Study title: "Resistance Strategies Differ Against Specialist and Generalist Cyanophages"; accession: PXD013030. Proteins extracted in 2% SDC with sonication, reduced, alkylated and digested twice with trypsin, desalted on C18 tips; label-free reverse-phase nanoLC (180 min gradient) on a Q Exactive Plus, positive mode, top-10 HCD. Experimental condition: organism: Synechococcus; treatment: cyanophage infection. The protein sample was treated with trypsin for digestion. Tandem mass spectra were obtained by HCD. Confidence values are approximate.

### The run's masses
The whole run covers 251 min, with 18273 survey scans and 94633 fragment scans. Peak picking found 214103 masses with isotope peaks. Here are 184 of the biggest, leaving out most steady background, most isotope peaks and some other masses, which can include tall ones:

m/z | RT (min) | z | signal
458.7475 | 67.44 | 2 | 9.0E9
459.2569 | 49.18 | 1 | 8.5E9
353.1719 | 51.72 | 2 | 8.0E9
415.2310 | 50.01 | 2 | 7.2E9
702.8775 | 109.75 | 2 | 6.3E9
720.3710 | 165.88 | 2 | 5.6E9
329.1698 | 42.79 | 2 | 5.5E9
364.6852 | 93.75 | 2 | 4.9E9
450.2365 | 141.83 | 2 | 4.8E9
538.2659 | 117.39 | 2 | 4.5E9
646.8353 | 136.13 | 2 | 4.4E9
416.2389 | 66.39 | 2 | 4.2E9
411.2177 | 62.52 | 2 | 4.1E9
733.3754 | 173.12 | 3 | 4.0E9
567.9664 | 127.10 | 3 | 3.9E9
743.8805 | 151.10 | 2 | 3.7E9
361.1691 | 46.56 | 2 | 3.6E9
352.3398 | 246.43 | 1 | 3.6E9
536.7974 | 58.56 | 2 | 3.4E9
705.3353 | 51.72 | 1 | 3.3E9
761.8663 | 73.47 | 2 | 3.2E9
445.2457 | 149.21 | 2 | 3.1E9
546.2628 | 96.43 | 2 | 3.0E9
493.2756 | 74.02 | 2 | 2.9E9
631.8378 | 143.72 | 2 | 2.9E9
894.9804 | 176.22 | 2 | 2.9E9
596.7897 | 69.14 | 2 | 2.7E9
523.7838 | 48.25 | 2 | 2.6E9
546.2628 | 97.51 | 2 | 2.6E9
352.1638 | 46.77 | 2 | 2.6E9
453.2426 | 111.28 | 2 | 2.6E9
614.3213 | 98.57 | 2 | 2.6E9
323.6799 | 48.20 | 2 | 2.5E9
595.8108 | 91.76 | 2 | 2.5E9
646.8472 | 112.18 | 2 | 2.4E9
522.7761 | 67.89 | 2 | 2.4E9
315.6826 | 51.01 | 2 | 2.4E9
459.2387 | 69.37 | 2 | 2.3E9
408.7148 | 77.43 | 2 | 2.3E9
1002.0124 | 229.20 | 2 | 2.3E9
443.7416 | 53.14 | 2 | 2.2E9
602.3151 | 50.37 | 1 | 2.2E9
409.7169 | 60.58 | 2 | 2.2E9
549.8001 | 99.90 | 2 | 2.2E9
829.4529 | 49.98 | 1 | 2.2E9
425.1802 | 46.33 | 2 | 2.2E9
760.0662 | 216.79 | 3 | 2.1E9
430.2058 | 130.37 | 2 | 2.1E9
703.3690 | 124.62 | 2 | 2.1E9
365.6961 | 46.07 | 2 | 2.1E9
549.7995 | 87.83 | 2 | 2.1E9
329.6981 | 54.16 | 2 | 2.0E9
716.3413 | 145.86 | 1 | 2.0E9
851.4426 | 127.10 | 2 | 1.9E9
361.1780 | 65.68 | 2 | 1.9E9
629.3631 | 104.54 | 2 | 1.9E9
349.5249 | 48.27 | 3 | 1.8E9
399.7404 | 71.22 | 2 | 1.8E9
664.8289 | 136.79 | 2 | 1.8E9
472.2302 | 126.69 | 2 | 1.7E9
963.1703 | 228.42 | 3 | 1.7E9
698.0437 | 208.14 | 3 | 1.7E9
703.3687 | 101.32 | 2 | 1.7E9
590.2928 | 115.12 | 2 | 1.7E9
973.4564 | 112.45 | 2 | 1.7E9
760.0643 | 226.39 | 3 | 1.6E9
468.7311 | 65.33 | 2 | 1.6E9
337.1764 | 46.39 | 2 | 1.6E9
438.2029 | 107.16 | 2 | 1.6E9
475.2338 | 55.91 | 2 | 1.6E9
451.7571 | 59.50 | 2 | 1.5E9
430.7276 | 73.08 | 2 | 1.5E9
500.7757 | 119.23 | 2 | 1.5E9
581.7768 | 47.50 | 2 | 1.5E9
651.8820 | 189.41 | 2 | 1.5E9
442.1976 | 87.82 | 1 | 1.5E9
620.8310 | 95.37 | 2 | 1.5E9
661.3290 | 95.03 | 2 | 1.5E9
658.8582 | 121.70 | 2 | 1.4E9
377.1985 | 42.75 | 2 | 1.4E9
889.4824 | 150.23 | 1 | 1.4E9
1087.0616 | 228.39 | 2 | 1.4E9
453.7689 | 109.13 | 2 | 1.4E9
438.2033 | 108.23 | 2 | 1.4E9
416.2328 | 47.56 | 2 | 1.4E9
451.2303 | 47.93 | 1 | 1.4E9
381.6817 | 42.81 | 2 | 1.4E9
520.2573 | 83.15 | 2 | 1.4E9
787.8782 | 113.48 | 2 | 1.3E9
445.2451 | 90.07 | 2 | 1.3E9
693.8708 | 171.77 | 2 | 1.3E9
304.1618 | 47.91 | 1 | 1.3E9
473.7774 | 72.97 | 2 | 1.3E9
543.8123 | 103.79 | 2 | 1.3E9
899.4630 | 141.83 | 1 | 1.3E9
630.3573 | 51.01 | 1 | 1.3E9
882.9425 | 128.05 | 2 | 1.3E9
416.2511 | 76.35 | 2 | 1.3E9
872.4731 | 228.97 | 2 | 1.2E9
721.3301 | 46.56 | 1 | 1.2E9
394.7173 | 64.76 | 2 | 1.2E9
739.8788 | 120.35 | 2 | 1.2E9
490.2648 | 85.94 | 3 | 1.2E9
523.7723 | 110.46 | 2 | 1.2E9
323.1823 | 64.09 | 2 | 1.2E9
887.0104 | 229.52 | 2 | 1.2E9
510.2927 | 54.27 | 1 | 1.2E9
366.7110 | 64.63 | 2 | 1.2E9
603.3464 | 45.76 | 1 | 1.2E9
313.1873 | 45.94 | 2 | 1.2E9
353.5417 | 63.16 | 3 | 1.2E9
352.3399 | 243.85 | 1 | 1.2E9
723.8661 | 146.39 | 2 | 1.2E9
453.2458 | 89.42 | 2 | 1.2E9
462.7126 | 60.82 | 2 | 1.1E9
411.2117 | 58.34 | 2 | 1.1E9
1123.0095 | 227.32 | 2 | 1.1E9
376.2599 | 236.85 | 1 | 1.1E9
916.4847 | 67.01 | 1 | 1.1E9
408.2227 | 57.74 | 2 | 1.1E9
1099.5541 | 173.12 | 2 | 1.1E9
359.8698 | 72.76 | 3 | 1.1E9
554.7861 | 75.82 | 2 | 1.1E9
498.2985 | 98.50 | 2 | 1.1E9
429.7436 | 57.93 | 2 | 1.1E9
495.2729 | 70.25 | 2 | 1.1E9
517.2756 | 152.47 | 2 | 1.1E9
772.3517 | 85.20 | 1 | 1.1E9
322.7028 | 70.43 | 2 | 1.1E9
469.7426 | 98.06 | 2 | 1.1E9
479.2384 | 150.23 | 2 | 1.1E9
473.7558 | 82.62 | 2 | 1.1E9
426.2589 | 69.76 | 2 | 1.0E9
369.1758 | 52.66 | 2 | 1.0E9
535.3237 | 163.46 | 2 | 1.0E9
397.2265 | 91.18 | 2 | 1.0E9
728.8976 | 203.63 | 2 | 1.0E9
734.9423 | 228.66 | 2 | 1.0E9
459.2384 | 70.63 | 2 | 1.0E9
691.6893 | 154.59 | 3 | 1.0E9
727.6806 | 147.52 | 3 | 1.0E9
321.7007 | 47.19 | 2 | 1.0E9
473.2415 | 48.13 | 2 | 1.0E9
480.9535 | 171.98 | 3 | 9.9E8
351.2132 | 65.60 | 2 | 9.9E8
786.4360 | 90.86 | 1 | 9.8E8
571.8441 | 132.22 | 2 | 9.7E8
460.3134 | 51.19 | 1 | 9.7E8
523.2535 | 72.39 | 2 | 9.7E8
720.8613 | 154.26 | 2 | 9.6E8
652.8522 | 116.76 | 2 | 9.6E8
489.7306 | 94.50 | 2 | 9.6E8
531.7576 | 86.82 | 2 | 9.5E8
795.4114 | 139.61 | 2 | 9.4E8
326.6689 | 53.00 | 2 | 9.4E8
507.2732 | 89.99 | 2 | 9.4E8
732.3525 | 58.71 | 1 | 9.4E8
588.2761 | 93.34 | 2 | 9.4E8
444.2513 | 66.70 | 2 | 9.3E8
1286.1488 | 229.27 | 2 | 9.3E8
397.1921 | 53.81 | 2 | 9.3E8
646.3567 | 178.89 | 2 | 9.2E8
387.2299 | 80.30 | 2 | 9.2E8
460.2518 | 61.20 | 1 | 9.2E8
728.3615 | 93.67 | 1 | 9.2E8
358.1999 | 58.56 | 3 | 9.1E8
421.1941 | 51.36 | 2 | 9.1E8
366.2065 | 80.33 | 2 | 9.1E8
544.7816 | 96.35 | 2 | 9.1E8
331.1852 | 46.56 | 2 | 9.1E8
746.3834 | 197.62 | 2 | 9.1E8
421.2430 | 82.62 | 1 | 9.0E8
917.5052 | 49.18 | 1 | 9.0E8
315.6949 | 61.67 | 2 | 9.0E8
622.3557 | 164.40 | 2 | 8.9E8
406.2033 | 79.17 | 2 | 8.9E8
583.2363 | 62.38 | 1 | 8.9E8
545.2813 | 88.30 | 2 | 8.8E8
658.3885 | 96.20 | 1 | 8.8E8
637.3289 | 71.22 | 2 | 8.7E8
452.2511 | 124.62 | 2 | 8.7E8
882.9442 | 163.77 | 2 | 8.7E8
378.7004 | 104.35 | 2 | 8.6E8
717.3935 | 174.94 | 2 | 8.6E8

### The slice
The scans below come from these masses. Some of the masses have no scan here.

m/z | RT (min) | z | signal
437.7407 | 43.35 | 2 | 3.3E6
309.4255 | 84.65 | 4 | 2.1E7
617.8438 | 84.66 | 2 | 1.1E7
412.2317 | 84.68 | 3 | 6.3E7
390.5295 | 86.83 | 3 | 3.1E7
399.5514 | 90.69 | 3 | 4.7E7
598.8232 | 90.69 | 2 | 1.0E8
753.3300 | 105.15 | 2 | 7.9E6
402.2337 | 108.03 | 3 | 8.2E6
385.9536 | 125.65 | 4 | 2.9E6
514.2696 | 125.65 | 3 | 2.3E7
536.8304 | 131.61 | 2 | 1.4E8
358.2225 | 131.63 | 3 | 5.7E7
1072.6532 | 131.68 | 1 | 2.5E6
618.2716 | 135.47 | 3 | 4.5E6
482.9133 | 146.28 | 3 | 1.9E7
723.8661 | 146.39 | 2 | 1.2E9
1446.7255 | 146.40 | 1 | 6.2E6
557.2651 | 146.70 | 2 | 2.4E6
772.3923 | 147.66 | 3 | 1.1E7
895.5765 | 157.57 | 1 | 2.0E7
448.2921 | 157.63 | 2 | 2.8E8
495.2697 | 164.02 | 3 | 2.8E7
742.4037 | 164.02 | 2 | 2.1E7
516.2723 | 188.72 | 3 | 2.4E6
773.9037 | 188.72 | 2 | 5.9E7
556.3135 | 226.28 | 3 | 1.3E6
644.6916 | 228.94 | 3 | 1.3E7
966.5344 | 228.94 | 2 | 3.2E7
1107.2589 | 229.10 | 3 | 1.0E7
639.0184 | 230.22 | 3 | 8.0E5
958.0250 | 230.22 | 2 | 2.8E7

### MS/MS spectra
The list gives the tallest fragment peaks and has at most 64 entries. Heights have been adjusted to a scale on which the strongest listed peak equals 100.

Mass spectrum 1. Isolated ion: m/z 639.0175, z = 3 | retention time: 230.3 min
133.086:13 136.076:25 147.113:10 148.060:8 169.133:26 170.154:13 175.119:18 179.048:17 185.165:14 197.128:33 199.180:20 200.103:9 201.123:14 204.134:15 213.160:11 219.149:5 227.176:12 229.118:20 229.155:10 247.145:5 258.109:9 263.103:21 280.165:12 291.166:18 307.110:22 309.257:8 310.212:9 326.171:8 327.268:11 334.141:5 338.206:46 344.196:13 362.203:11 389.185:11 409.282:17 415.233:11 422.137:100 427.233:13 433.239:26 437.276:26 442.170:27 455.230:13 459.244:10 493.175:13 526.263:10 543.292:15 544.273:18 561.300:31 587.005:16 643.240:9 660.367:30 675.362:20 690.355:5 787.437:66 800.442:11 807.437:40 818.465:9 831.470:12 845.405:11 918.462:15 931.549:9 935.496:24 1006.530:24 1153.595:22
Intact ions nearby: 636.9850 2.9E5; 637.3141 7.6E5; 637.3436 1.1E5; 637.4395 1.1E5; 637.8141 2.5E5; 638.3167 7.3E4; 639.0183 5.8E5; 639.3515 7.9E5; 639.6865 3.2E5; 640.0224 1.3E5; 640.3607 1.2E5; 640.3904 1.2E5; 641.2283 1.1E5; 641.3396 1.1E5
Marked peaks: y1 +K = 147.113 | y2 +G = 204.134 | y3 +S = 291.166 | y4 +A = 362.203 | y5 +A = 433.239 | y6 +Q = 561.300 | y7 +V = 660.367 | y8 +F = 807.437 | y9 +Q = 935.496 | y10 +A = 1006.530 | y11 +F = 1153.595 | y13^2 +PV = 675.362 | b3 +[-17.0265]-QIL = 338.206 | b4 +V = 437.276 | y4-H2O = 344.196 | y5-H2O = 415.233 | y6-H2O = 543.292 | y6-NH3 = 544.273 | y9-NH3 = 918.462 | y9-H2O^2 = 459.244 | a2 = 197.128 | a3 = 310.212 | a4 = 409.282 | LV-CO internal = 185.165 | IL-CO internal = 199.180 | AQ internal = 200.103 | VE-CO internal = 201.123 | LV internal = 213.160 | VF-CO internal = 219.149 | IL internal = 227.176 | VE internal = 229.118 | VF internal = 247.145 | VEP internal = 326.171 | PVFAQF internal = 690.355
Interpretation: [-17.0265]-QILVEPVFAQFVQAASGK
Certainty: secure

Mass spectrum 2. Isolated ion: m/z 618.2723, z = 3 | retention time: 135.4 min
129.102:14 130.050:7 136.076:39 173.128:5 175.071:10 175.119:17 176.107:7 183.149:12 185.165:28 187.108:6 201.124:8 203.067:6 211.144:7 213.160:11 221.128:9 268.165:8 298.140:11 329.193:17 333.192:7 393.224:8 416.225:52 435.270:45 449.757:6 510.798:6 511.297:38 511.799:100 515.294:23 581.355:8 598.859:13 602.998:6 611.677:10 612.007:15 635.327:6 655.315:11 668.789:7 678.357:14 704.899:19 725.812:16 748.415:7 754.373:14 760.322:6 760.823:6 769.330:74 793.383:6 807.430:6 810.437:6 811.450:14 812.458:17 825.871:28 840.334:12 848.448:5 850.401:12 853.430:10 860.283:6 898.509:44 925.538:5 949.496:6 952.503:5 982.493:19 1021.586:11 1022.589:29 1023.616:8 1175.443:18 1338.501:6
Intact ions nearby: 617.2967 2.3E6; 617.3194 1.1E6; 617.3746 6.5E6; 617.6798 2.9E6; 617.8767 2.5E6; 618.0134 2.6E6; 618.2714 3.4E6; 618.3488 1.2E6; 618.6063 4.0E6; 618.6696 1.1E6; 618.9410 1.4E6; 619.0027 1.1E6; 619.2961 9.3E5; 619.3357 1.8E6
Marked peaks: y1 +R = 175.119 | y3 +GP = 329.193 | y4 +S = 416.225 | y5 +V = 515.294 | y6 +Y = 678.357 | y7 +D = 793.383 | y8 +G = 850.401 | y12^2 = 668.789 | y13^2 +N = 725.812 | y14^2 +S = 769.330 | y15^2 +I = 825.871 | b2 +DS = 203.067 | b8 = 840.334 | b11 +YGD = 1175.443 | b12 +Y = 1338.501 | y14-H2O^2 = 760.322 | y14-NH3^2 = 760.823 | b3-H2O = 298.140 | a2 = 175.071 | imm Y = 136.076
Interpretation: DSISNTAEYGDYVSGPR, carrying a sodium ion in place of a proton (+21.982 Da) at an undetermined site
Certainty: probable

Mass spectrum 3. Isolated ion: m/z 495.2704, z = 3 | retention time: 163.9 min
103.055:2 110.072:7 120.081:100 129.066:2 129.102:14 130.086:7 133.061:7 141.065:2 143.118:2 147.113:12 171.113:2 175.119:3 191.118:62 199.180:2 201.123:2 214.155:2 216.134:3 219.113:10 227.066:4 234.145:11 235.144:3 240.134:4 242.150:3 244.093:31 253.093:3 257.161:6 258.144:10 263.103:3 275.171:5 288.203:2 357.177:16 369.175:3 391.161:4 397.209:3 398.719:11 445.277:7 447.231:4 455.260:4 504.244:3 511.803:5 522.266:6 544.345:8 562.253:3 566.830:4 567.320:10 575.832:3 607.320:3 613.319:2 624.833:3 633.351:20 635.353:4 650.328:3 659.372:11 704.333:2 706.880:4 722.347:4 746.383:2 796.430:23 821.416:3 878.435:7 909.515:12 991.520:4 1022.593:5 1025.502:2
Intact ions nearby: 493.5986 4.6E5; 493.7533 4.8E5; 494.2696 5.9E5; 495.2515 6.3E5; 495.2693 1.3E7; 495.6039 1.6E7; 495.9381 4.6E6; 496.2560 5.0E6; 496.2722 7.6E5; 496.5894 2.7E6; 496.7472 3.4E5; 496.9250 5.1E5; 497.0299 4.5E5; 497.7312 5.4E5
Marked peaks: y1 +K = 147.113 | y2 +Q = 275.171 | y4 +GI = 445.277 | y5 +V = 544.345 | y6 +D = 659.372 | y7 +H = 796.430 | y7^2 = 398.719 | y8 +I = 909.515 | y8^2 = 455.260 | y9 +L = 1022.593 | y9^2 = 511.803 | y10^2 +Q = 575.832 | y11^2 +D = 633.351 | y12^2 +F = 706.880 | b2 +AF = 219.113 | y1-H2O = 129.102 | y1-NH3 = 130.086 | y2-H2O = 257.161 | y2-NH3 = 258.144 | y10-H2O^2 = 566.830 | y10-NH3^2 = 567.320 | y11-NH3^2 = 624.833 | a2 = 191.118 | GI-CO internal = 143.118 | GI internal = 171.113 | QL-CO internal = 214.155 | QL internal = 242.150 | DQ internal = 244.093 | HD internal = 253.093 | FD internal = 263.103 | DQL internal = 357.177 | FDQ internal = 391.161 | FDQL internal = 504.244 | imm H = 110.072 | imm F = 120.081
Interpretation: AFDQLIHDVGIQK
Certainty: secure

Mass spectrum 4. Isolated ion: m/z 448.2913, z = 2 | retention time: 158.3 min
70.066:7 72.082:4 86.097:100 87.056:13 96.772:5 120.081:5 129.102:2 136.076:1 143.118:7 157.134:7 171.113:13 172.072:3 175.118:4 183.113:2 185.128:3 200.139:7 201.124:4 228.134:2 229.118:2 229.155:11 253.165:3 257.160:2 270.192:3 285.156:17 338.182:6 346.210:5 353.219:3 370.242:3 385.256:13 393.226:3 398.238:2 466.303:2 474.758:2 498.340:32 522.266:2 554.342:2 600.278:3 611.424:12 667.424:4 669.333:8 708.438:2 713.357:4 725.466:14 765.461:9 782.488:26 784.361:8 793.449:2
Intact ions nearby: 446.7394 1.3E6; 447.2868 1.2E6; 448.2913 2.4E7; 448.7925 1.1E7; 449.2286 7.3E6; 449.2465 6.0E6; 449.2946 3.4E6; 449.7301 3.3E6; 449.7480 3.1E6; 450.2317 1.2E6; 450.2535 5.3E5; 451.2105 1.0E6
Marked peaks: y2 +PL = 229.155 | y3 +R = 385.256 | y4 +L = 498.340 | y5 +L = 611.424 | y6 +N = 725.466 | y7 +G = 782.488 | b2 +LG = 171.113 | b3 +N = 285.156 | b4 +L = 398.238 | b6 +LR = 667.424 | y6-NH3 = 708.438 | y7-NH3 = 765.461 | a2 = 143.118 | a3 = 257.160 | a4 = 370.242 | GN internal = 172.072 | NL-CO internal = 200.139 | NL internal = 228.134 | LR internal = 270.192 | imm P = 70.066 | imm L/I = 86.097 | imm N = 87.056
Interpretation: LGNLLRPL
Certainty: secure

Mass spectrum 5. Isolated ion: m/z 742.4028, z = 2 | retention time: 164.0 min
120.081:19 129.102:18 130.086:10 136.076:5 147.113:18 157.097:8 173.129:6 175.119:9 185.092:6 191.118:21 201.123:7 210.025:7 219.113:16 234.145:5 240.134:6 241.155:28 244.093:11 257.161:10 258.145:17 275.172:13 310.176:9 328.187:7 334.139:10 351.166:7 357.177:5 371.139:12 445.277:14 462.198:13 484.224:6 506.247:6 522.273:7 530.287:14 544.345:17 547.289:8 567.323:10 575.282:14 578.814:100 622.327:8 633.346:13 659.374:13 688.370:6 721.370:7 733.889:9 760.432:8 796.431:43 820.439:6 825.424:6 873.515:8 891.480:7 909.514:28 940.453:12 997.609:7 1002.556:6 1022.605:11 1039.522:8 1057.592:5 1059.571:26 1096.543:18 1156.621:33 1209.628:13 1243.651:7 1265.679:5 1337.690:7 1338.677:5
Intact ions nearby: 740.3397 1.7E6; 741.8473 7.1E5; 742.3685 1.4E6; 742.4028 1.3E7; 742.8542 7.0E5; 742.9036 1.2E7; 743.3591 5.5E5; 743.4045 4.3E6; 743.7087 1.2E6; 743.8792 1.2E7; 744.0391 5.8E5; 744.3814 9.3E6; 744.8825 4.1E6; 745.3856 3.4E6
Same neutral mass as scan 3, at another charge and at about the same time. The peaks in common include scan 3's y2, y4, y5, y6, y7, y8, y9 and y11^2.
Marked peaks: y1 +K = 147.113 | y2 +Q = 275.172 | y4 +GI = 445.277 | y5 +V = 544.345 | y6 +D = 659.374 | y7 +H = 796.431 | y8 +I = 909.514 | y9 +L = 1022.605 | y11 +DQ = 1265.679 | y11^2 = 633.346 | b2 +AF = 219.113 | b3 +D = 334.139 | b4 +Q = 462.198 | b5 +L = 575.282 | b6 +I = 688.370 | b7 +H = 825.424 | b8 +D = 940.453 | b9 +V = 1039.522 | b10 +G = 1096.543 | b11 +I = 1209.628 | b12 +Q = 1337.690 | y1-H2O = 129.102 | y1-NH3 = 130.086 | y2-H2O = 257.161 | y2-NH3 = 258.145 | y10-NH3^2 = 567.323 | a2 = 191.118 | a5 = 547.289 | parent-NH3^2 = 733.889 | VG internal = 157.097 | DQ internal = 244.093 | DQL internal = 357.177 | imm F = 120.081
Interpretation: AFDQLIHDVGIQK
Certainty: secure

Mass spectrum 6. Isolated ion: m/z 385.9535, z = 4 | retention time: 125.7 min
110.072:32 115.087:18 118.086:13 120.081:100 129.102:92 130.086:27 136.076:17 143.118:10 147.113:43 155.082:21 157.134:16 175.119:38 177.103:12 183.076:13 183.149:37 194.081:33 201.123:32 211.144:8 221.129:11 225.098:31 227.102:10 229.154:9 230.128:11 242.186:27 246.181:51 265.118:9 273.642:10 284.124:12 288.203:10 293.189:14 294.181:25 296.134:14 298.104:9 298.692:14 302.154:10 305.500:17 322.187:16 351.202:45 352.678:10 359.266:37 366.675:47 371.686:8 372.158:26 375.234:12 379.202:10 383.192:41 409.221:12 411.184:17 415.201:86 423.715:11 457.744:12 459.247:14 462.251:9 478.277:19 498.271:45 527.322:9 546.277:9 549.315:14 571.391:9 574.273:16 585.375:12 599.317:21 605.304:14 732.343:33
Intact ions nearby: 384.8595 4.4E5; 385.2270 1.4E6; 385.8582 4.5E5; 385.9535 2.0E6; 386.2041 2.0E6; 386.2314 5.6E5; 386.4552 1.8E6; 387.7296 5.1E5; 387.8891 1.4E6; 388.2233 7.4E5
Marked peaks: y1 +K = 147.113 | y2 +F = 294.181 | y3 +G = 351.202 | y4 +F = 498.271 | y5 +T = 599.317 | b2 +SH = 225.098 | b3 +A = 296.134 | b4 +I = 409.221 | b5 +H = 546.277 | b5^2 = 273.642 | b6^2 +G = 302.154 | b7 +E = 732.343 | b7^2 = 366.675 | b8^2 +P = 415.201 | y1-H2O = 129.102 | y1-NH3 = 130.086 | PI-CO internal = 183.149 | PI internal = 211.144 | EP internal = 227.102 | GEP internal = 284.124 | HAI internal = 322.187 | HAIH internal = 459.247 | imm H = 110.072 | imm F = 120.081
Interpretation: SHAIHGEPITFGFK
Certainty: secure

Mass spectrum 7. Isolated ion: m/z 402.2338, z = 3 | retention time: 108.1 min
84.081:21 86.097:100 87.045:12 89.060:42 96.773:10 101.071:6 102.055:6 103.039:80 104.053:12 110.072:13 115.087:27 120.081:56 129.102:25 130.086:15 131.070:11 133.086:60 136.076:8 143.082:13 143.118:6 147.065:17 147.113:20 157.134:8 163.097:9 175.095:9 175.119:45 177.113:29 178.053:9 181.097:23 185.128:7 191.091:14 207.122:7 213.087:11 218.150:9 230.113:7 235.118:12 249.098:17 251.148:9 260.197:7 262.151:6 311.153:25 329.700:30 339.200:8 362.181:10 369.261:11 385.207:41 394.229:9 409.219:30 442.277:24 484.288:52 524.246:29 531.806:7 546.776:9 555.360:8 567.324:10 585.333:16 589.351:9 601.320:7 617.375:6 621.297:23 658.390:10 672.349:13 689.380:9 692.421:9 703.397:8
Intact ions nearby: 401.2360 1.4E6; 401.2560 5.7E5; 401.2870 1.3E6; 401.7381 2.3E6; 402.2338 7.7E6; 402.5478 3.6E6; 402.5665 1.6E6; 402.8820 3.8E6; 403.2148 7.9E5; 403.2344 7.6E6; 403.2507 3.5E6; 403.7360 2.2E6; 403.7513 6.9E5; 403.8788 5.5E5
Marked peaks: y1 +R = 175.119 | y4 +PVA = 442.277 | y5 +L = 555.360 | y6 +H = 692.421 | y10^2 = 531.806 | y11^2 +A = 567.324 | b2 +AA = 143.082 | a2 = 115.087 | imm L/I = 86.097 | imm E = 102.055 | imm H = 110.072
Interpretation: AAGALEHLPVAR
Certainty: favoured

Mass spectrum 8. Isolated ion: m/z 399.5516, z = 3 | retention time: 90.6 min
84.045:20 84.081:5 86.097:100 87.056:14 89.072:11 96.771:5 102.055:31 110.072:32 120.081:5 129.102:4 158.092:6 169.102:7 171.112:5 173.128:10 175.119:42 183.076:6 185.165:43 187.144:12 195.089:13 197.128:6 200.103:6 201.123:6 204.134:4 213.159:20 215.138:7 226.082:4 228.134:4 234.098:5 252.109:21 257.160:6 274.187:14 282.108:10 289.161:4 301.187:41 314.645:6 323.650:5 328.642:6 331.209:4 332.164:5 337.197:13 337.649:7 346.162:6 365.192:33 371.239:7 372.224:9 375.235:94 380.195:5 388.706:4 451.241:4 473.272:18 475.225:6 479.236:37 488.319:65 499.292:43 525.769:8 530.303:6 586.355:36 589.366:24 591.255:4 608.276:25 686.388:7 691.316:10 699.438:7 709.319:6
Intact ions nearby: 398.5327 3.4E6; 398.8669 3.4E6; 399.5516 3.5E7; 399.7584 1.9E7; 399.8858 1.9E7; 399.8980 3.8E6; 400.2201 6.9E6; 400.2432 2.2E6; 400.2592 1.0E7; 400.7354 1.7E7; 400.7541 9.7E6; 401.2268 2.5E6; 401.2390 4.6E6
Marked peaks: y1 +R = 175.119 | y2 +V = 274.187 | y3 +T = 375.235 | y4 +I = 488.319 | y5 +T = 589.366 | y8^2 +LNQ[+0.9840] = 473.272 | b2 +HG = 195.089 | b3 +G = 252.109 | b4 +L = 365.192 | b5 +N = 479.236 | b6 +Q[+0.9840] = 608.276 | b7 +T = 709.319 | y1-NH3 = 158.092 | y2-NH3 = 257.160 | b3-H2O = 234.098 | b6-NH3 = 591.255 | b7-H2O = 691.316 | b7-H2O^2 = 346.162 | a4 = 337.197 | a5 = 451.241 | GL internal = 171.112 | TV-CO internal = 173.128 | TI-CO internal = 187.144 | TI-H2O internal = 197.128 | TV internal = 201.123 | TI internal = 215.138 | LN internal = 228.134 | imm L/I = 86.097 | imm N = 87.056 | imm H = 110.072
Interpretation: HGGLNQ[+0.9840]TITVR
Certainty: probable
Lower-ranked matches: HGGLN[+0.9840]QTITVR - outside chance
Positional isomers that this scan does not fully resolve.

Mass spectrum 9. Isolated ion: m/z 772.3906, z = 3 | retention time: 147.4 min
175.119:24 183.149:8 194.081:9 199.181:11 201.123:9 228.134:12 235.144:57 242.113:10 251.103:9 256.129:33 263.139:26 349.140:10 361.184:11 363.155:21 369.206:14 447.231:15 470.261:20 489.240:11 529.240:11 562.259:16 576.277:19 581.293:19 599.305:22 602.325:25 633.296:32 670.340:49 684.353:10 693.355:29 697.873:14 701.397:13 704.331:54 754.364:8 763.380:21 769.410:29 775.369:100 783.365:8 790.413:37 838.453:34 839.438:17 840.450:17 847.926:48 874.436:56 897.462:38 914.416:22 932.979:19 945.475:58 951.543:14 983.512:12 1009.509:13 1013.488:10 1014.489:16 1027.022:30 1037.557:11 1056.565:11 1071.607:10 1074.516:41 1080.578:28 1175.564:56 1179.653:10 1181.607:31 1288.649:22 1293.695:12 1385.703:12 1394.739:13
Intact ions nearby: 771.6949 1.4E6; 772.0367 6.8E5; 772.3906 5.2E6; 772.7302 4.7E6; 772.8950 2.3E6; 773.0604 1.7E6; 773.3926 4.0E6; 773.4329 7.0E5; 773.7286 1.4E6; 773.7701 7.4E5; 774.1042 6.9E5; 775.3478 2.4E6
Marked peaks: y1 +R = 175.119 | y3 +GE = 361.184 | y4 +Q = 489.240 | y5 +L = 602.325 | y6 +V = 701.397 | y7 +H = 838.453 | y8 +I = 951.543 | y9 +E = 1080.578 | y10 +V = 1179.653 | y11 +N = 1293.695 | y12 +T = 1394.739 | y12^2 = 697.873 | y14^2 +GQ = 790.413 | y15^2 +D = 847.926 | y16^2 +V = 897.462 | y17^2 +A = 932.979 | y18^2 +T = 983.512 | y19^2 +S = 1027.022 | b2 +VY = 263.139 | b8-H2O = 775.369 | a2 = 235.144
Interpretation: VYSTAVDGQTNVEIHVLQGER
Certainty: secure

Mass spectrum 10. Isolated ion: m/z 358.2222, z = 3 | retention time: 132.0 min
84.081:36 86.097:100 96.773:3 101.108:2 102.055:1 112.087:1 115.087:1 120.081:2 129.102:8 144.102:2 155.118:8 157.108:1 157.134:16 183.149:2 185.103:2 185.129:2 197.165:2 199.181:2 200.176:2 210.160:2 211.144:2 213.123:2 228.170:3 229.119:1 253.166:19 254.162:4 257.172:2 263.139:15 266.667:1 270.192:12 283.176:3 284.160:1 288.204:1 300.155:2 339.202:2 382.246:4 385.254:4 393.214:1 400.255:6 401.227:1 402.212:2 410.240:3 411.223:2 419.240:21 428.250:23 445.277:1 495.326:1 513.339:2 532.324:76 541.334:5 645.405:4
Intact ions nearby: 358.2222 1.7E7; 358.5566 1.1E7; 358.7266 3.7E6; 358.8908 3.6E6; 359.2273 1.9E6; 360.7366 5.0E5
Marked peaks: y2 +PF = 263.139 | y3 +R = 419.240 | y4 +I = 532.324 | y4^2 = 266.667 | y5 +I = 645.405 | b2 +KV = 228.170 | b4 +EA = 428.250 | b5 +I = 541.334 | y3-H2O = 401.227 | y3-NH3 = 402.212 | b2-H2O = 210.160 | b2-NH3 = 211.144 | b3-H2O = 339.202 | b4-H2O = 410.240 | b4-NH3 = 411.223 | a1 = 101.108 | a2 = 200.176 | a4 = 400.255 | a5 = 513.339 | AI-CO internal = 157.134 | AI internal = 185.129 | VE internal = 229.119 | RP internal = 254.162 | IR internal = 270.192 | VEA internal = 300.155 | imm K-NH3 = 84.081 | imm L/I = 86.097 | imm E = 102.055 | imm R-NH3 = 112.087 | imm F = 120.081
Interpretation: KVEAIIRPF
Certainty: secure

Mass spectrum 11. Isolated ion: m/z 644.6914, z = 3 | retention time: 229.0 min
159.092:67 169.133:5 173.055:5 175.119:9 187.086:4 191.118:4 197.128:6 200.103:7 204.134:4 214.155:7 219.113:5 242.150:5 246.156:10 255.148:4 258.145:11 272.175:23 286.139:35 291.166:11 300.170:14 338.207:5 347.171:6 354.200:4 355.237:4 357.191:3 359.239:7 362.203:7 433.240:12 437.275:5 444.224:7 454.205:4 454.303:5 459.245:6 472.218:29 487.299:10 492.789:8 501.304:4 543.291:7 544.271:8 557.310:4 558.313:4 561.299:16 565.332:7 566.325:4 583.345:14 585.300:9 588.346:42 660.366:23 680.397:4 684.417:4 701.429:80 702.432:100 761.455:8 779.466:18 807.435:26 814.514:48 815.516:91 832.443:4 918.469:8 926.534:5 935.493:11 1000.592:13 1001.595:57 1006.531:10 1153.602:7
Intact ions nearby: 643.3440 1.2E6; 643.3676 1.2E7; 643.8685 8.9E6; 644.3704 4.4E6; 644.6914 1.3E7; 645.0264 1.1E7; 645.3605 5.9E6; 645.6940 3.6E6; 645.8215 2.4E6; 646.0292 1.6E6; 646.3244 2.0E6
Against scan 1, this peptide measures about 17.02 Da heavier. Shared peaks include scan 1's y4, y5, y6, y7, y8, y9, y10 and y11. Moved by the same mass: scan 1's b3 to 355.237, b4 to 454.303.
Marked peaks: y2 +GK = 204.134 | y3 +S = 291.166 | y4 +A = 362.203 | y5 +A = 433.240 | y6 +Q = 561.299 | y7 +V = 660.366 | y8 +F = 807.435 | y9 +Q = 935.493 | y10 +A = 1006.531 | y11 +F = 1153.602 | b2 +QI = 242.150 | b3 +L = 355.237 | b4 +V = 454.303 | b5 +E = 583.345 | b6 +P = 680.397 | b7 +V = 779.466 | b8 +F = 926.534 | y6-H2O = 543.291 | y6-NH3 = 544.271 | y9-NH3 = 918.469 | y9-H2O^2 = 459.245 | b3-NH3 = 338.207 | b4-NH3 = 437.275 | b5-H2O = 565.332 | b7-H2O = 761.455 | a2 = 214.155 | FAQ internal = 347.171
Interpretation: QILVEPVFAQFVQAASGK
Certainty: secure

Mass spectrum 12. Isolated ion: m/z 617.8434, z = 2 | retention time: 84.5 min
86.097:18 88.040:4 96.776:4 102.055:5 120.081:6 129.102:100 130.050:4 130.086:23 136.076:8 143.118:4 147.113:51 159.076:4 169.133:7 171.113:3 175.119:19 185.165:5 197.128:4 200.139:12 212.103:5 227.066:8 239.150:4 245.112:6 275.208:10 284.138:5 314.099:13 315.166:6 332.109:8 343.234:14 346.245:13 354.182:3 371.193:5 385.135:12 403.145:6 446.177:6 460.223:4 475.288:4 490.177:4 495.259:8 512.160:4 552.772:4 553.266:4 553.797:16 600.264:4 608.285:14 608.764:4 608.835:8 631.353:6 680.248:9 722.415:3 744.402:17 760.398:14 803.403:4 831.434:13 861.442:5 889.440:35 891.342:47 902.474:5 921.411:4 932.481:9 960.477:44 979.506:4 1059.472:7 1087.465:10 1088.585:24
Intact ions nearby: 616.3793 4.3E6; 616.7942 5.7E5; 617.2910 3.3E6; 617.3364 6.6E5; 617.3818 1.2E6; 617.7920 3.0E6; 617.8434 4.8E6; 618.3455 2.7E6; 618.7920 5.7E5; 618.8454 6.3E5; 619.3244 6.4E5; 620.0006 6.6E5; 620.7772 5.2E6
Marked peaks: y1 +K = 147.113 | y2 +K = 275.208 | y3 +A = 346.245 | y4 +E = 475.288 | y8 = 979.506 | b5 = 631.353 | b6 +E = 760.398 | b7 +E = 889.440 | b8 +A = 960.477 | y1-H2O = 129.102 | y1-NH3 = 130.086 | b2-NH3 = 239.150 | a7 = 861.442 | a8 = 932.481 | parent-H2O^2 = 608.835 | imm L/I = 86.097 | imm D = 88.040 | imm E = 102.055 | imm F = 120.081
Interpretation: VRDLFEEAKK
Certainty: secure

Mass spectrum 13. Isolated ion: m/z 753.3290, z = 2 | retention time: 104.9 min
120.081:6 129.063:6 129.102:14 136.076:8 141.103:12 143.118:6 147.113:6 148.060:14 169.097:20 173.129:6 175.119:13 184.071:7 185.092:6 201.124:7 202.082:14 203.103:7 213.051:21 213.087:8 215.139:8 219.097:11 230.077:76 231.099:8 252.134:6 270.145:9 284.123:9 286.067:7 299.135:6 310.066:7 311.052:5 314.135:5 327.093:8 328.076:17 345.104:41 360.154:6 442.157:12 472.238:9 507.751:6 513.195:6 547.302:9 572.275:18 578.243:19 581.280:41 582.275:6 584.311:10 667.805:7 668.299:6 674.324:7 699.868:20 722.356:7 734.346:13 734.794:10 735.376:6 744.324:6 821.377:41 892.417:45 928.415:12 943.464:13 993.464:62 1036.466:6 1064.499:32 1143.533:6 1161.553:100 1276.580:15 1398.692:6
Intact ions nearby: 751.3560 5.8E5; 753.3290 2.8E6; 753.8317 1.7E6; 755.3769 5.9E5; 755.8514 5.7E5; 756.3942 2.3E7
Marked peaks: y1 +E = 148.060 | y2 +A = 219.097 | y5 +PFD = 578.243 | y6 +R = 734.346 | y7 +S = 821.377 | y8 +A = 892.417 | y9 +T = 993.464 | y10 +A = 1064.499 | y11 +P = 1161.553 | y11^2 = 581.280 | y12 +D = 1276.580 | b2 +ND = 230.077 | b3 +D = 345.104 | b4 +P = 442.157 | b5 +A = 513.195 | b9 = 928.415 | y11-H2O = 1143.533 | y11-H2O^2 = 572.275 | b2-NH3 = 213.051 | b3-H2O = 327.093 | b3-NH3 = 328.076 | a2 = 202.082 | parent-H2O^2 = 744.324 | PA-CO internal = 141.103 | PA internal = 169.097 | DP-CO internal = 185.092 | DP internal = 213.087 | PAT-H2O internal = 252.134 | PAT internal = 270.145 | DPA internal = 284.123 | PFD internal = 360.154 | PATASR internal = 584.311 | imm F = 120.081
Interpretation: NDDPATASRPFDAE
Certainty: secure

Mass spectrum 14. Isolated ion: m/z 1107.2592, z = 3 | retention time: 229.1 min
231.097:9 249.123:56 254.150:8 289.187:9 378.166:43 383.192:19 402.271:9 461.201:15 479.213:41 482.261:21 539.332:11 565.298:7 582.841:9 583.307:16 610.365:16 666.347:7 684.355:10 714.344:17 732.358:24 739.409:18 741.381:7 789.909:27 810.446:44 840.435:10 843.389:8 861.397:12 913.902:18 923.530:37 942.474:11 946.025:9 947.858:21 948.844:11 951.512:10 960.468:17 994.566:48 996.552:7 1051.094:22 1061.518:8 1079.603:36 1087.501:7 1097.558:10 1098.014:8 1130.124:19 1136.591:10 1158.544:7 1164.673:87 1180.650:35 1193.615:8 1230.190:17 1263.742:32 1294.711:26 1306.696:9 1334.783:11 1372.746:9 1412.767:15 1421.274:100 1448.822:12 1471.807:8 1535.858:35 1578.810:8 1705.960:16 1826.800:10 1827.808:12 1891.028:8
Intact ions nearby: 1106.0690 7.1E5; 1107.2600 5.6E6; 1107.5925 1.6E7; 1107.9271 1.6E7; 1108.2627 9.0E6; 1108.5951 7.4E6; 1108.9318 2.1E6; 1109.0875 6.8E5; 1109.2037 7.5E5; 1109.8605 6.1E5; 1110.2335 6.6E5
Marked peaks: y3 +AAK = 289.187 | y4 +L = 402.271 | y5 +H = 539.332 | y6 +A = 610.365 | y7 +E = 739.409 | y8 +A = 810.446 | y9 +I = 923.530 | y10 +A = 994.566 | y12 +GL = 1164.673 | y12^2 = 582.841 | y13 +V = 1263.742 | y14 +A = 1334.783 | y15 +N = 1448.822 | y16 +S = 1535.858 | y18 +GI = 1705.960 | y20 +GQ = 1891.028 | y20^2 = 946.025 | y22^2 +PL = 1051.094 | y23^2 +G = 1079.603 | y24^2 +T = 1130.124 | y25^2 +T = 1180.650 | y26^2 +V = 1230.190 | y27^2 +E = 1294.711 | y29^2 +GV = 1372.746 | y30^2 +P = 1421.274 | y31^2 +T = 1471.807 | b2 +TF = 249.123 | b3 +E = 378.166 | b4 +T = 479.213 | b7 +PGV = 732.358 | b8 +E = 861.397 | b9 +V = 960.468 | b10 +T = 1061.518 | y30-NH3^2 = 1412.767 | b4-H2O = 461.201 | b7-H2O = 714.344 | b8-H2O = 843.389 | b33-NH3^2 = 1578.810 | ET internal = 231.097 | PGV internal = 254.150 | PGVE internal = 383.192 | PGVEV internal = 482.261 | PGVEVT internal = 583.307
Interpretation: TFETPGVEVTTGPLGQGISNAVGLAIAEAHLAAK
Certainty: secure

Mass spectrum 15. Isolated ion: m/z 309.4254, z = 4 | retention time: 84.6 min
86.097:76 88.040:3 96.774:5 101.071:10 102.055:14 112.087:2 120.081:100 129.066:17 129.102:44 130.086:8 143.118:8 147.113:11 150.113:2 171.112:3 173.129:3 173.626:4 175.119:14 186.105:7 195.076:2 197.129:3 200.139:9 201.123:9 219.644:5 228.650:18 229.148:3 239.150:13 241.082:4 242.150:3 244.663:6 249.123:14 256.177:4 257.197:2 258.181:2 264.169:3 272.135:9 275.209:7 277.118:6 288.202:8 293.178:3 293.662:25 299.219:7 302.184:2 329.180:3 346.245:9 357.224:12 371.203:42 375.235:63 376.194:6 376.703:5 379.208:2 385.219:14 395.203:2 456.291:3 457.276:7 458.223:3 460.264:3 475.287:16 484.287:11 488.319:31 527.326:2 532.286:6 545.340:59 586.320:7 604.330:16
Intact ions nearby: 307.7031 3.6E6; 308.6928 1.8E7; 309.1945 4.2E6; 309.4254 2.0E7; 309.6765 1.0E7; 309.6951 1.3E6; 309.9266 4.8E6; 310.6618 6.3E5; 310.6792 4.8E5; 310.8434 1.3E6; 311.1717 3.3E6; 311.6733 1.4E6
The same neutral mass as scan 12, at another charge and at about the same time. The peaks in common include scan 12's y1, y2, y3 and y4.
Marked peaks: y1 +K = 147.113 | y2 +K = 275.209 | y3 +A = 346.245 | y3^2 = 173.626 | y4 +E = 475.287 | y5 +E = 604.330 | y9^3 = 379.208 | b2 +VR = 256.177 | b3 +D = 371.203 | b3^2 = 186.105 | b4 +L = 484.287 | y1-H2O = 129.102 | y1-NH3 = 130.086 | y2-H2O = 257.197 | y2-NH3 = 258.181 | y4-H2O = 457.276 | y5-H2O = 586.320 | y5-H2O^2 = 293.662 | b2-NH3 = 239.150 | b2-NH3^2 = 120.081 | a4 = 456.291 | AK internal = 200.139 | FE-CO internal = 249.123 | RD internal = 272.135 | FE internal = 277.118 | EAK internal = 329.180 | RDL internal = 385.219 | EEAK internal = 458.223 | RDLF internal = 532.286 | imm L/I = 86.097 | imm D = 88.040 | imm E = 102.055 | imm R-NH3 = 112.087
Interpretation: VRDLFEEAKK
Certainty: secure

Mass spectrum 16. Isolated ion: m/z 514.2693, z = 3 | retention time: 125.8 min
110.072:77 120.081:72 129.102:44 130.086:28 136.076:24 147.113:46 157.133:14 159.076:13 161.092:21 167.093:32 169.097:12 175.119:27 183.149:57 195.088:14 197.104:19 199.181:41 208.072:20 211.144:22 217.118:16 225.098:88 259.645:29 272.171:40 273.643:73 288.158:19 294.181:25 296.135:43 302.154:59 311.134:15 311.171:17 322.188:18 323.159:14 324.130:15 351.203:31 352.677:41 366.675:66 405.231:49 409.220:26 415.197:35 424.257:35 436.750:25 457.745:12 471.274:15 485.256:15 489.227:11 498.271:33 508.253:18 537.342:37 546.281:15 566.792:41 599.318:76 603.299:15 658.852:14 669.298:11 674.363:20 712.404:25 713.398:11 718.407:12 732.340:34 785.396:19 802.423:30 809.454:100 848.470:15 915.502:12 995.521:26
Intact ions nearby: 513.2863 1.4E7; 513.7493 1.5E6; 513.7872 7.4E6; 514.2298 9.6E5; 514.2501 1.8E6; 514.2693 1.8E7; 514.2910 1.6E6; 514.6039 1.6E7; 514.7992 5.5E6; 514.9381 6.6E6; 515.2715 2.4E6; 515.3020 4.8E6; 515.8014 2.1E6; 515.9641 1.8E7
The same neutral mass as scan 6, in a different charge state and at about the same time. The peaks in common include that scan's b7, b7^2, b8^2, y1, y2, y3, y4 and y5.
Marked peaks: y1 +K = 147.113 | y2 +F = 294.181 | y3 +G = 351.203 | y4 +F = 498.271 | y5 +T = 599.318 | y6 +I = 712.404 | y7 +P = 809.454 | y7^2 = 405.231 | y9 +GE = 995.521 | y10^2 +H = 566.792 | y12^2 +AI = 658.852 | y13^3 +H = 485.256 | b2 +SH = 225.098 | b3 +A = 296.135 | b4 +I = 409.220 | b5 +H = 546.281 | b5^2 = 273.643 | b6 +G = 603.299 | b6^2 = 302.154 | b7 +E = 732.340 | b7^2 = 366.675 | b8^2 +P = 415.197 | y1-H2O = 129.102 | y1-NH3 = 130.086 | a2 = 197.104 | HG-CO internal = 167.093 | PI-CO internal = 183.149 | HG internal = 195.088 | PI internal = 211.144 | HAI internal = 322.188 | HGE internal = 324.130 | imm H = 110.072 | imm F = 120.081
Interpretation: SHAIHGEPITFGFK
Certainty: secure

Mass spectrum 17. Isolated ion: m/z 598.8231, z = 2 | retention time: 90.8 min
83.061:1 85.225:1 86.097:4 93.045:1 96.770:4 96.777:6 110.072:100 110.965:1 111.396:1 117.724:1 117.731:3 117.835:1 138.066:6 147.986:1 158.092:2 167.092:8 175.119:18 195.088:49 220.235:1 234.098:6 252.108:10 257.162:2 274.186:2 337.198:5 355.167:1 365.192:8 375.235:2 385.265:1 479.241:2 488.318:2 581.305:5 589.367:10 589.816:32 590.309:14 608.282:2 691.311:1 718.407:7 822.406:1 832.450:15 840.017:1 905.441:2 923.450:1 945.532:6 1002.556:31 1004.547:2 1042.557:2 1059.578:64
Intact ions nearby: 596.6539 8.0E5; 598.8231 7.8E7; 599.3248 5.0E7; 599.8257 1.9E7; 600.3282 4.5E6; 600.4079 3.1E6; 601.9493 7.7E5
Same neutral mass as scan 8, in a different charge state and at about the same time. The peaks in common include that scan's b4, b5, b6, y1, y2, y3, y4 and y5.
Marked peaks: y1 +R = 175.119 | y2 +V = 274.186 | y3 +T = 375.235 | y4 +I = 488.318 | y5 +T = 589.367 | y6 +Q[+0.9840] = 718.407 | y7 +N = 832.450 | y8 +L = 945.532 | y9 +G = 1002.556 | y10 +G = 1059.578 | b2 +HG = 195.088 | b3 +G = 252.108 | b4 +L = 365.192 | b5 +N = 479.241 | b6 +Q[+0.9840] = 608.282 | b7^2 +T = 355.167 | b8 +I = 822.406 | b9 +T = 923.450 | y1-NH3 = 158.092 | y2-NH3 = 257.162 | y10-NH3 = 1042.557 | b3-H2O = 234.098 | b7-H2O = 691.311 | b9-H2O = 905.441 | a2 = 167.092 | a4 = 337.198 | parent-H2O^2 = 589.816 | parent-NH3^2 = 590.309 | imm L/I = 86.097 | imm H = 110.072
Interpretation: HGGLNQ[+0.9840]TITVR
Certainty: secure

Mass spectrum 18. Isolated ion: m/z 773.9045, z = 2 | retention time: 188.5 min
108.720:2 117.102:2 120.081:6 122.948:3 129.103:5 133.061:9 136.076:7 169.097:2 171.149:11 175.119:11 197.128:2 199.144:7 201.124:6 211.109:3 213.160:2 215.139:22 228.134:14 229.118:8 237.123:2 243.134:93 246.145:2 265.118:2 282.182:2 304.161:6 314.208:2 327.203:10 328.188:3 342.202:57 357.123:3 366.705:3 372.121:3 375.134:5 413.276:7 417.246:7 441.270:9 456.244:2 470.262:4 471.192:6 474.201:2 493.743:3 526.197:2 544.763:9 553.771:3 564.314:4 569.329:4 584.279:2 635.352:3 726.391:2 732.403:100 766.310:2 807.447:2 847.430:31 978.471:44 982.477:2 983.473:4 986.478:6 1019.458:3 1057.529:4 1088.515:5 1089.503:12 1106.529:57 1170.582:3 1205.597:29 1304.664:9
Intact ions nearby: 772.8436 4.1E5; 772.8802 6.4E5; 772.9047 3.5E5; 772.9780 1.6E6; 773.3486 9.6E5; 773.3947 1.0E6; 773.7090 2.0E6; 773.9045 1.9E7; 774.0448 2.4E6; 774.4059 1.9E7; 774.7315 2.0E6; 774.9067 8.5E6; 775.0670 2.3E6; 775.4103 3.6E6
Marked peaks: y1 +R = 175.119 | y2 +E = 304.161 | y3 +L = 417.246 | y4 +F = 564.314 | y5 +A = 635.352 | y6 +P = 732.403 | y6^2 = 366.705 | y7 +D = 847.430 | y8 +M = 978.471 | y9 +Q = 1106.529 | y9^2 = 553.771 | y10 +V = 1205.597 | y11 +V = 1304.664 | b2 +LQ[+0.9840] = 243.134 | b3 +V = 342.202 | b4 +V = 441.270 | b5 +Q = 569.329 | y9-H2O = 1088.515 | y9-NH3 = 1089.503 | y9-H2O^2 = 544.763 | a2 = 215.139 | a3 = 314.208 | a4 = 413.276 | PA internal = 169.097 | VV-CO internal = 171.149 | VV internal = 199.144 | Q[+0.9840]V-CO internal = 201.124 | VQ internal = 228.134 | Q[+0.9840]V internal = 229.118 | VVQ internal = 327.203 | Q[+0.9840]VV internal = 328.188 | QMD internal = 375.134 | Q[+0.9840]VVQ internal = 456.244 | VQMD internal = 474.201 | imm F = 120.081
Interpretation: LQ[+0.9840]VVQMDPAFLER
Certainty: secure

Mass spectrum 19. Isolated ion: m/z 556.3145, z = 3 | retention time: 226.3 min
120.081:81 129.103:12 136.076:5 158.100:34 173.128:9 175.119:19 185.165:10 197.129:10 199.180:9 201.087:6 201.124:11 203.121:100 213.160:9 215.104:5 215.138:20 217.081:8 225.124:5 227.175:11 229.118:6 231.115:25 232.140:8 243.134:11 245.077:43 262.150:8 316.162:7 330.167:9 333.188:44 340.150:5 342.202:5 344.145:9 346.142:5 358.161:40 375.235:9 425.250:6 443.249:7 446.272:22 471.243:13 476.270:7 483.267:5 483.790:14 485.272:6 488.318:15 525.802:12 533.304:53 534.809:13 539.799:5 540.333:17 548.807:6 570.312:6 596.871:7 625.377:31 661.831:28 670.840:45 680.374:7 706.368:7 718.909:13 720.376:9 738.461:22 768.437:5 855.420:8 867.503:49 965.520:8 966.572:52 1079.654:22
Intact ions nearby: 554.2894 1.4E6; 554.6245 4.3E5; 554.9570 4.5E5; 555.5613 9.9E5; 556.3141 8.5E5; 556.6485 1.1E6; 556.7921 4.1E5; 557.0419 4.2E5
Marked peaks: y1 +R = 175.119 | y2 +S = 262.150 | y3 +L = 375.235 | y4 +L = 488.318 | y5 +H = 625.377 | y6 +L = 738.461 | y7 +E = 867.503 | y8 +V = 966.572 | y8^2 = 483.790 | y9 +L = 1079.654 | y9^2 = 540.333 | y10^2 +L = 596.871 | y12^2 +DE = 718.909 | y13^2 +V = 768.437 | b2 +MV = 231.115 | b3 +D = 346.142 | y7-H2O^2 = 425.250 | a2 = 203.121 | DEL-H2O internal = 340.150 | LVE internal = 342.202 | VDE internal = 344.145 | DEL internal = 358.161 | DELL internal = 471.243
Interpretation: MVDELLVELHLLSR
Certainty: secure

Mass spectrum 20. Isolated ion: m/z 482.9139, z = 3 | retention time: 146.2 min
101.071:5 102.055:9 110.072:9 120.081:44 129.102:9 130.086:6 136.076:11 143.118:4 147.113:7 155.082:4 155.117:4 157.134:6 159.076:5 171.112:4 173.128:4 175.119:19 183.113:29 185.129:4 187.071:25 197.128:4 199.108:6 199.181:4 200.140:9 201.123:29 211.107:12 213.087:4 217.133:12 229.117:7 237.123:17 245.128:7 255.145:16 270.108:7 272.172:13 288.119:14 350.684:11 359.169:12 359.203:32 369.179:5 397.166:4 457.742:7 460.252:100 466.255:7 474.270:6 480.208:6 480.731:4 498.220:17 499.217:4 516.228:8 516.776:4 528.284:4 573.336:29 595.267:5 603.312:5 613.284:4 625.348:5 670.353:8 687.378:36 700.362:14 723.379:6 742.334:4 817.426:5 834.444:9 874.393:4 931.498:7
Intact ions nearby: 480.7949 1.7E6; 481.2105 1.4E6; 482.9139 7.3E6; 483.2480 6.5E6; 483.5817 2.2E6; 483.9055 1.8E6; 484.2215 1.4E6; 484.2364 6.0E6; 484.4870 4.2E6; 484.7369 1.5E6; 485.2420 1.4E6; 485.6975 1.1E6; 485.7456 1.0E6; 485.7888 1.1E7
Marked peaks: y1 +R = 175.119 | y2 +P = 272.172 | y3 +S = 359.203 | y4 +T = 460.252 | y5 +I = 573.336 | y6 +N = 687.378 | y7 +F = 834.444 | y8 +P = 931.498 | y8^2 = 466.255 | y9^2 +T = 516.776 | b2 +EV = 229.117 | b5 +GET = 516.228 | b6 +P = 613.284 | b8 +FN = 874.393 | y2-NH3 = 255.145 | y6-NH3 = 670.353 | y7-NH3 = 817.426 | y8-NH3^2 = 457.742 | b2-H2O = 211.107 | b4-H2O = 397.166 | b5-H2O = 498.220 | b6-H2O = 595.267 | b7-H2O = 742.334 | a1 = 102.055 | a2 = 201.123 | GE-CO internal = 159.076 | TP-CO internal = 171.112 | GE internal = 187.071 | TP internal = 199.108 | PF-CO internal = 217.133 | PF internal = 245.128 | GET-H2O internal = 270.108 | GET internal = 288.119 | PFN internal = 359.169 | imm F = 120.081
Interpretation: EVGETPFNITSPR
Certainty: secure

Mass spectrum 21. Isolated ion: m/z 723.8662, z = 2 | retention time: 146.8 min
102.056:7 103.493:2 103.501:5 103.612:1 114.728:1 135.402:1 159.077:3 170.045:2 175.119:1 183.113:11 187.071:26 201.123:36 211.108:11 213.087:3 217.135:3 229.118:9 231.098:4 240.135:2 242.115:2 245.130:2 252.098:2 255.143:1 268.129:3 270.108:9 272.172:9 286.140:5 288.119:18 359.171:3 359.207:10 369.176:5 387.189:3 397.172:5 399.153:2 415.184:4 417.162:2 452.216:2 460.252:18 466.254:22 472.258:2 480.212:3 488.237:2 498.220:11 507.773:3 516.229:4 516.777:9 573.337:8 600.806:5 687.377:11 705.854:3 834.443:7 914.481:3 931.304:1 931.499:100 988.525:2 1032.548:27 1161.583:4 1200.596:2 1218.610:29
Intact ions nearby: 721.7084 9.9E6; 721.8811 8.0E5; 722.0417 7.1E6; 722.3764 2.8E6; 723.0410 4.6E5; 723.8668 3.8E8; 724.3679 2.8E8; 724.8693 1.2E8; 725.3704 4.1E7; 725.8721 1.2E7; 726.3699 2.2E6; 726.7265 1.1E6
Same neutral mass as scan 20, in a different charge state. The peaks in common include scan 20's y3, y4, y5, y6, y7, y8, y8^2 and y9^2.
Marked peaks: y1 +R = 175.119 | y2 +P = 272.172 | y3 +S = 359.207 | y4 +T = 460.252 | y5 +I = 573.337 | y6 +N = 687.377 | y7 +F = 834.443 | y8 +P = 931.499 | y8^2 = 466.254 | y9 +T = 1032.548 | y9^2 = 516.777 | y10 +E = 1161.583 | y11 +G = 1218.610 | b2 +EV = 229.118 | b3 +G = 286.140 | b4 +E = 415.184 | b5 +T = 516.229 | y2-NH3 = 255.143 | y8-NH3 = 914.481 | y9-H2O^2 = 507.773 | y11-H2O = 1200.596 | y11-H2O^2 = 600.806 | b2-H2O = 211.108 | b3-H2O = 268.129 | b4-H2O = 397.172 | b5-H2O = 498.220 | a1 = 102.056 | a2 = 201.123 | a4 = 387.189 | a5 = 488.237 | GE-CO internal = 159.077 | GE internal = 187.071 | ET-H2O internal = 213.087 | PF-CO internal = 217.135 | ET internal = 231.098 | PF internal = 245.130 | GET-H2O internal = 270.108 | GET internal = 288.119 | PFN internal = 359.171 | PFNI internal = 472.258
Interpretation: EVGETPFNITSPR
Certainty: secure

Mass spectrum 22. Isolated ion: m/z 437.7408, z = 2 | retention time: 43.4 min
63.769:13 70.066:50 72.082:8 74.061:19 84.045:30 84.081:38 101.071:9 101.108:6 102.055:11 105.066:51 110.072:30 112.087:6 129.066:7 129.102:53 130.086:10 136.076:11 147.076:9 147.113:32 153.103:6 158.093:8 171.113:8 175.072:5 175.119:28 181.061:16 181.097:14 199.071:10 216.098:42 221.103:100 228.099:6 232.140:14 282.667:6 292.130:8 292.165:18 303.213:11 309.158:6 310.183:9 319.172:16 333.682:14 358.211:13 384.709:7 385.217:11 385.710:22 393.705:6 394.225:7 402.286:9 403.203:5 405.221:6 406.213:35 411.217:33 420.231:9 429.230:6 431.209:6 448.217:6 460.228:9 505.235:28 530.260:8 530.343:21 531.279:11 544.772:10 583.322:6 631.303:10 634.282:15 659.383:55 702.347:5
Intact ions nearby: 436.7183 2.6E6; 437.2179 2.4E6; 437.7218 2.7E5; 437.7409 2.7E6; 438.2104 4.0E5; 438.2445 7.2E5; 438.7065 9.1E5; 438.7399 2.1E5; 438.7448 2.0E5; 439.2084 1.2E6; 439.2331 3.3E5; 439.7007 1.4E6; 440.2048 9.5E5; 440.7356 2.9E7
Marked peaks: y1 +K = 147.113 | y2 +R = 303.213 | y3 +V = 402.286 | y4 +Q = 530.343 | y5 +E = 659.383 | y6^2 +Q = 394.225 | b2 +SQ = 216.098 | y1-H2O = 129.102 | y1-NH3 = 130.086 | y6-H2O^2 = 385.217 | y6-NH3^2 = 385.710 | b2-NH3 = 199.071 | parent-NH3^2 = 429.230 | imm V = 72.082 | imm E-H2O = 84.045 | imm K-NH3 = 84.081 | imm Q = 101.071 | imm K = 101.108 | imm E = 102.055 | imm R-NH3 = 112.087
Interpretation: SQEQVRK
Certainty: probable

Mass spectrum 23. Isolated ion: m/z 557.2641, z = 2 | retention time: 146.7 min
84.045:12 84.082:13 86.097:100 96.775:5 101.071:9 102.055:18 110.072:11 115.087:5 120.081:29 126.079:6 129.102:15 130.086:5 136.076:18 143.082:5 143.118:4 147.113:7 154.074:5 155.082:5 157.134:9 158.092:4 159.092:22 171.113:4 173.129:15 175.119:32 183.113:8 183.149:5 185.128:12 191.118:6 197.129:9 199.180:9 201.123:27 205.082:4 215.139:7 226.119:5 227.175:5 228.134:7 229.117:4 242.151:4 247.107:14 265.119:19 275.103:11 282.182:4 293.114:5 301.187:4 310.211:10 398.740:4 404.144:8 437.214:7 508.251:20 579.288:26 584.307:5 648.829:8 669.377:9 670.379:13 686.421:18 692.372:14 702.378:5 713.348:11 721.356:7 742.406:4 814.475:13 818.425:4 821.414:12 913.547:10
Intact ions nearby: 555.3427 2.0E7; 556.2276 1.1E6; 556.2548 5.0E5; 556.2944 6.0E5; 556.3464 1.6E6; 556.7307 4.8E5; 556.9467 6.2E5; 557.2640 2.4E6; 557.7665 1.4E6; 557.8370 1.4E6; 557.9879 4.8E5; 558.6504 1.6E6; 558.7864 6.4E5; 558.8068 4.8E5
Marked peaks: y1 +R = 175.119 | y3 +FD = 437.214 | y4 +A = 508.251 | y5 +A = 579.288 | y6 +L = 692.372 | y7 +E = 821.414 | b2 +EY = 293.114 | y1-NH3 = 158.092 | b2-H2O = 275.103 | b3-H2O = 404.144 | a1 = 102.055 | a2 = 265.119 | AA-CO internal = 115.087 | AA internal = 143.082 | LA-CO internal = 157.134 | LA internal = 185.128 | imm E-H2O = 84.045 | imm L/I = 86.097 | imm F = 120.081 | imm Y = 136.076
Interpretation: EYELAAFDR
Certainty: secure

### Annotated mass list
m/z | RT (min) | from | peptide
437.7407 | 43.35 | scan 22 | SQEQVRK
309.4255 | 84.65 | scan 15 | VRDLFEEAKK
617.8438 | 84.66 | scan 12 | VRDLFEEAKK
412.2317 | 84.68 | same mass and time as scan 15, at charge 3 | VRDLFEEAKK
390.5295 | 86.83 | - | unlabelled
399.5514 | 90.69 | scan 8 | HGGLNQ[+0.9840]TITVR (site uncertain)
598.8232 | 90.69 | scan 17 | HGGLNQ[+0.9840]TITVR
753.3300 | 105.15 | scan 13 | NDDPATASRPFDAE
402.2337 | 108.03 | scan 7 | AAGALEHLPVAR (uncertain)
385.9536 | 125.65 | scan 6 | SHAIHGEPITFGFK
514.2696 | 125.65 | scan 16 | SHAIHGEPITFGFK
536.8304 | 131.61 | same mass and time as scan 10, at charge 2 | KVEAIIRPF
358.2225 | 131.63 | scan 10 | KVEAIIRPF
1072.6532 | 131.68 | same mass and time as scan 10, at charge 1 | KVEAIIRPF
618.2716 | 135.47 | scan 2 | DSISNTAEYGDYVSGPR + a sodium ion in place of a proton (+21.982 Da) (site open)
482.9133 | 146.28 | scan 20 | EVGETPFNITSPR
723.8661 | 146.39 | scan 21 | EVGETPFNITSPR
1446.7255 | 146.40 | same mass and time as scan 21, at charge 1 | EVGETPFNITSPR
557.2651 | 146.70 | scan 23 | EYELAAFDR
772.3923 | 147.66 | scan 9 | VYSTAVDGQTNVEIHVLQGER
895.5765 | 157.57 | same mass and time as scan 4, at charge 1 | LGNLLRPL
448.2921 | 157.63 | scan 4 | LGNLLRPL
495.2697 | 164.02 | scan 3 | AFDQLIHDVGIQK
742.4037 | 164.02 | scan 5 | AFDQLIHDVGIQK
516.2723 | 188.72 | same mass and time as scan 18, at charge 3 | LQ[+0.9840]VVQMDPAFLER
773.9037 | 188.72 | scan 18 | LQ[+0.9840]VVQMDPAFLER
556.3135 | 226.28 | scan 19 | MVDELLVELHLLSR
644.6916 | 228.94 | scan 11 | QILVEPVFAQFVQAASGK
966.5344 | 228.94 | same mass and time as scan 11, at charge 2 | QILVEPVFAQFVQAASGK
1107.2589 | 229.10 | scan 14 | TFETPGVEVTTGPLGQGISNAVGLAIAEAHLAAK
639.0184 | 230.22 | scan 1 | [-17.0265]-QILVEPVFAQFVQAASGK
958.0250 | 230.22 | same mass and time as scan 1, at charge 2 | [-17.0265]-QILVEPVFAQFVQAASGK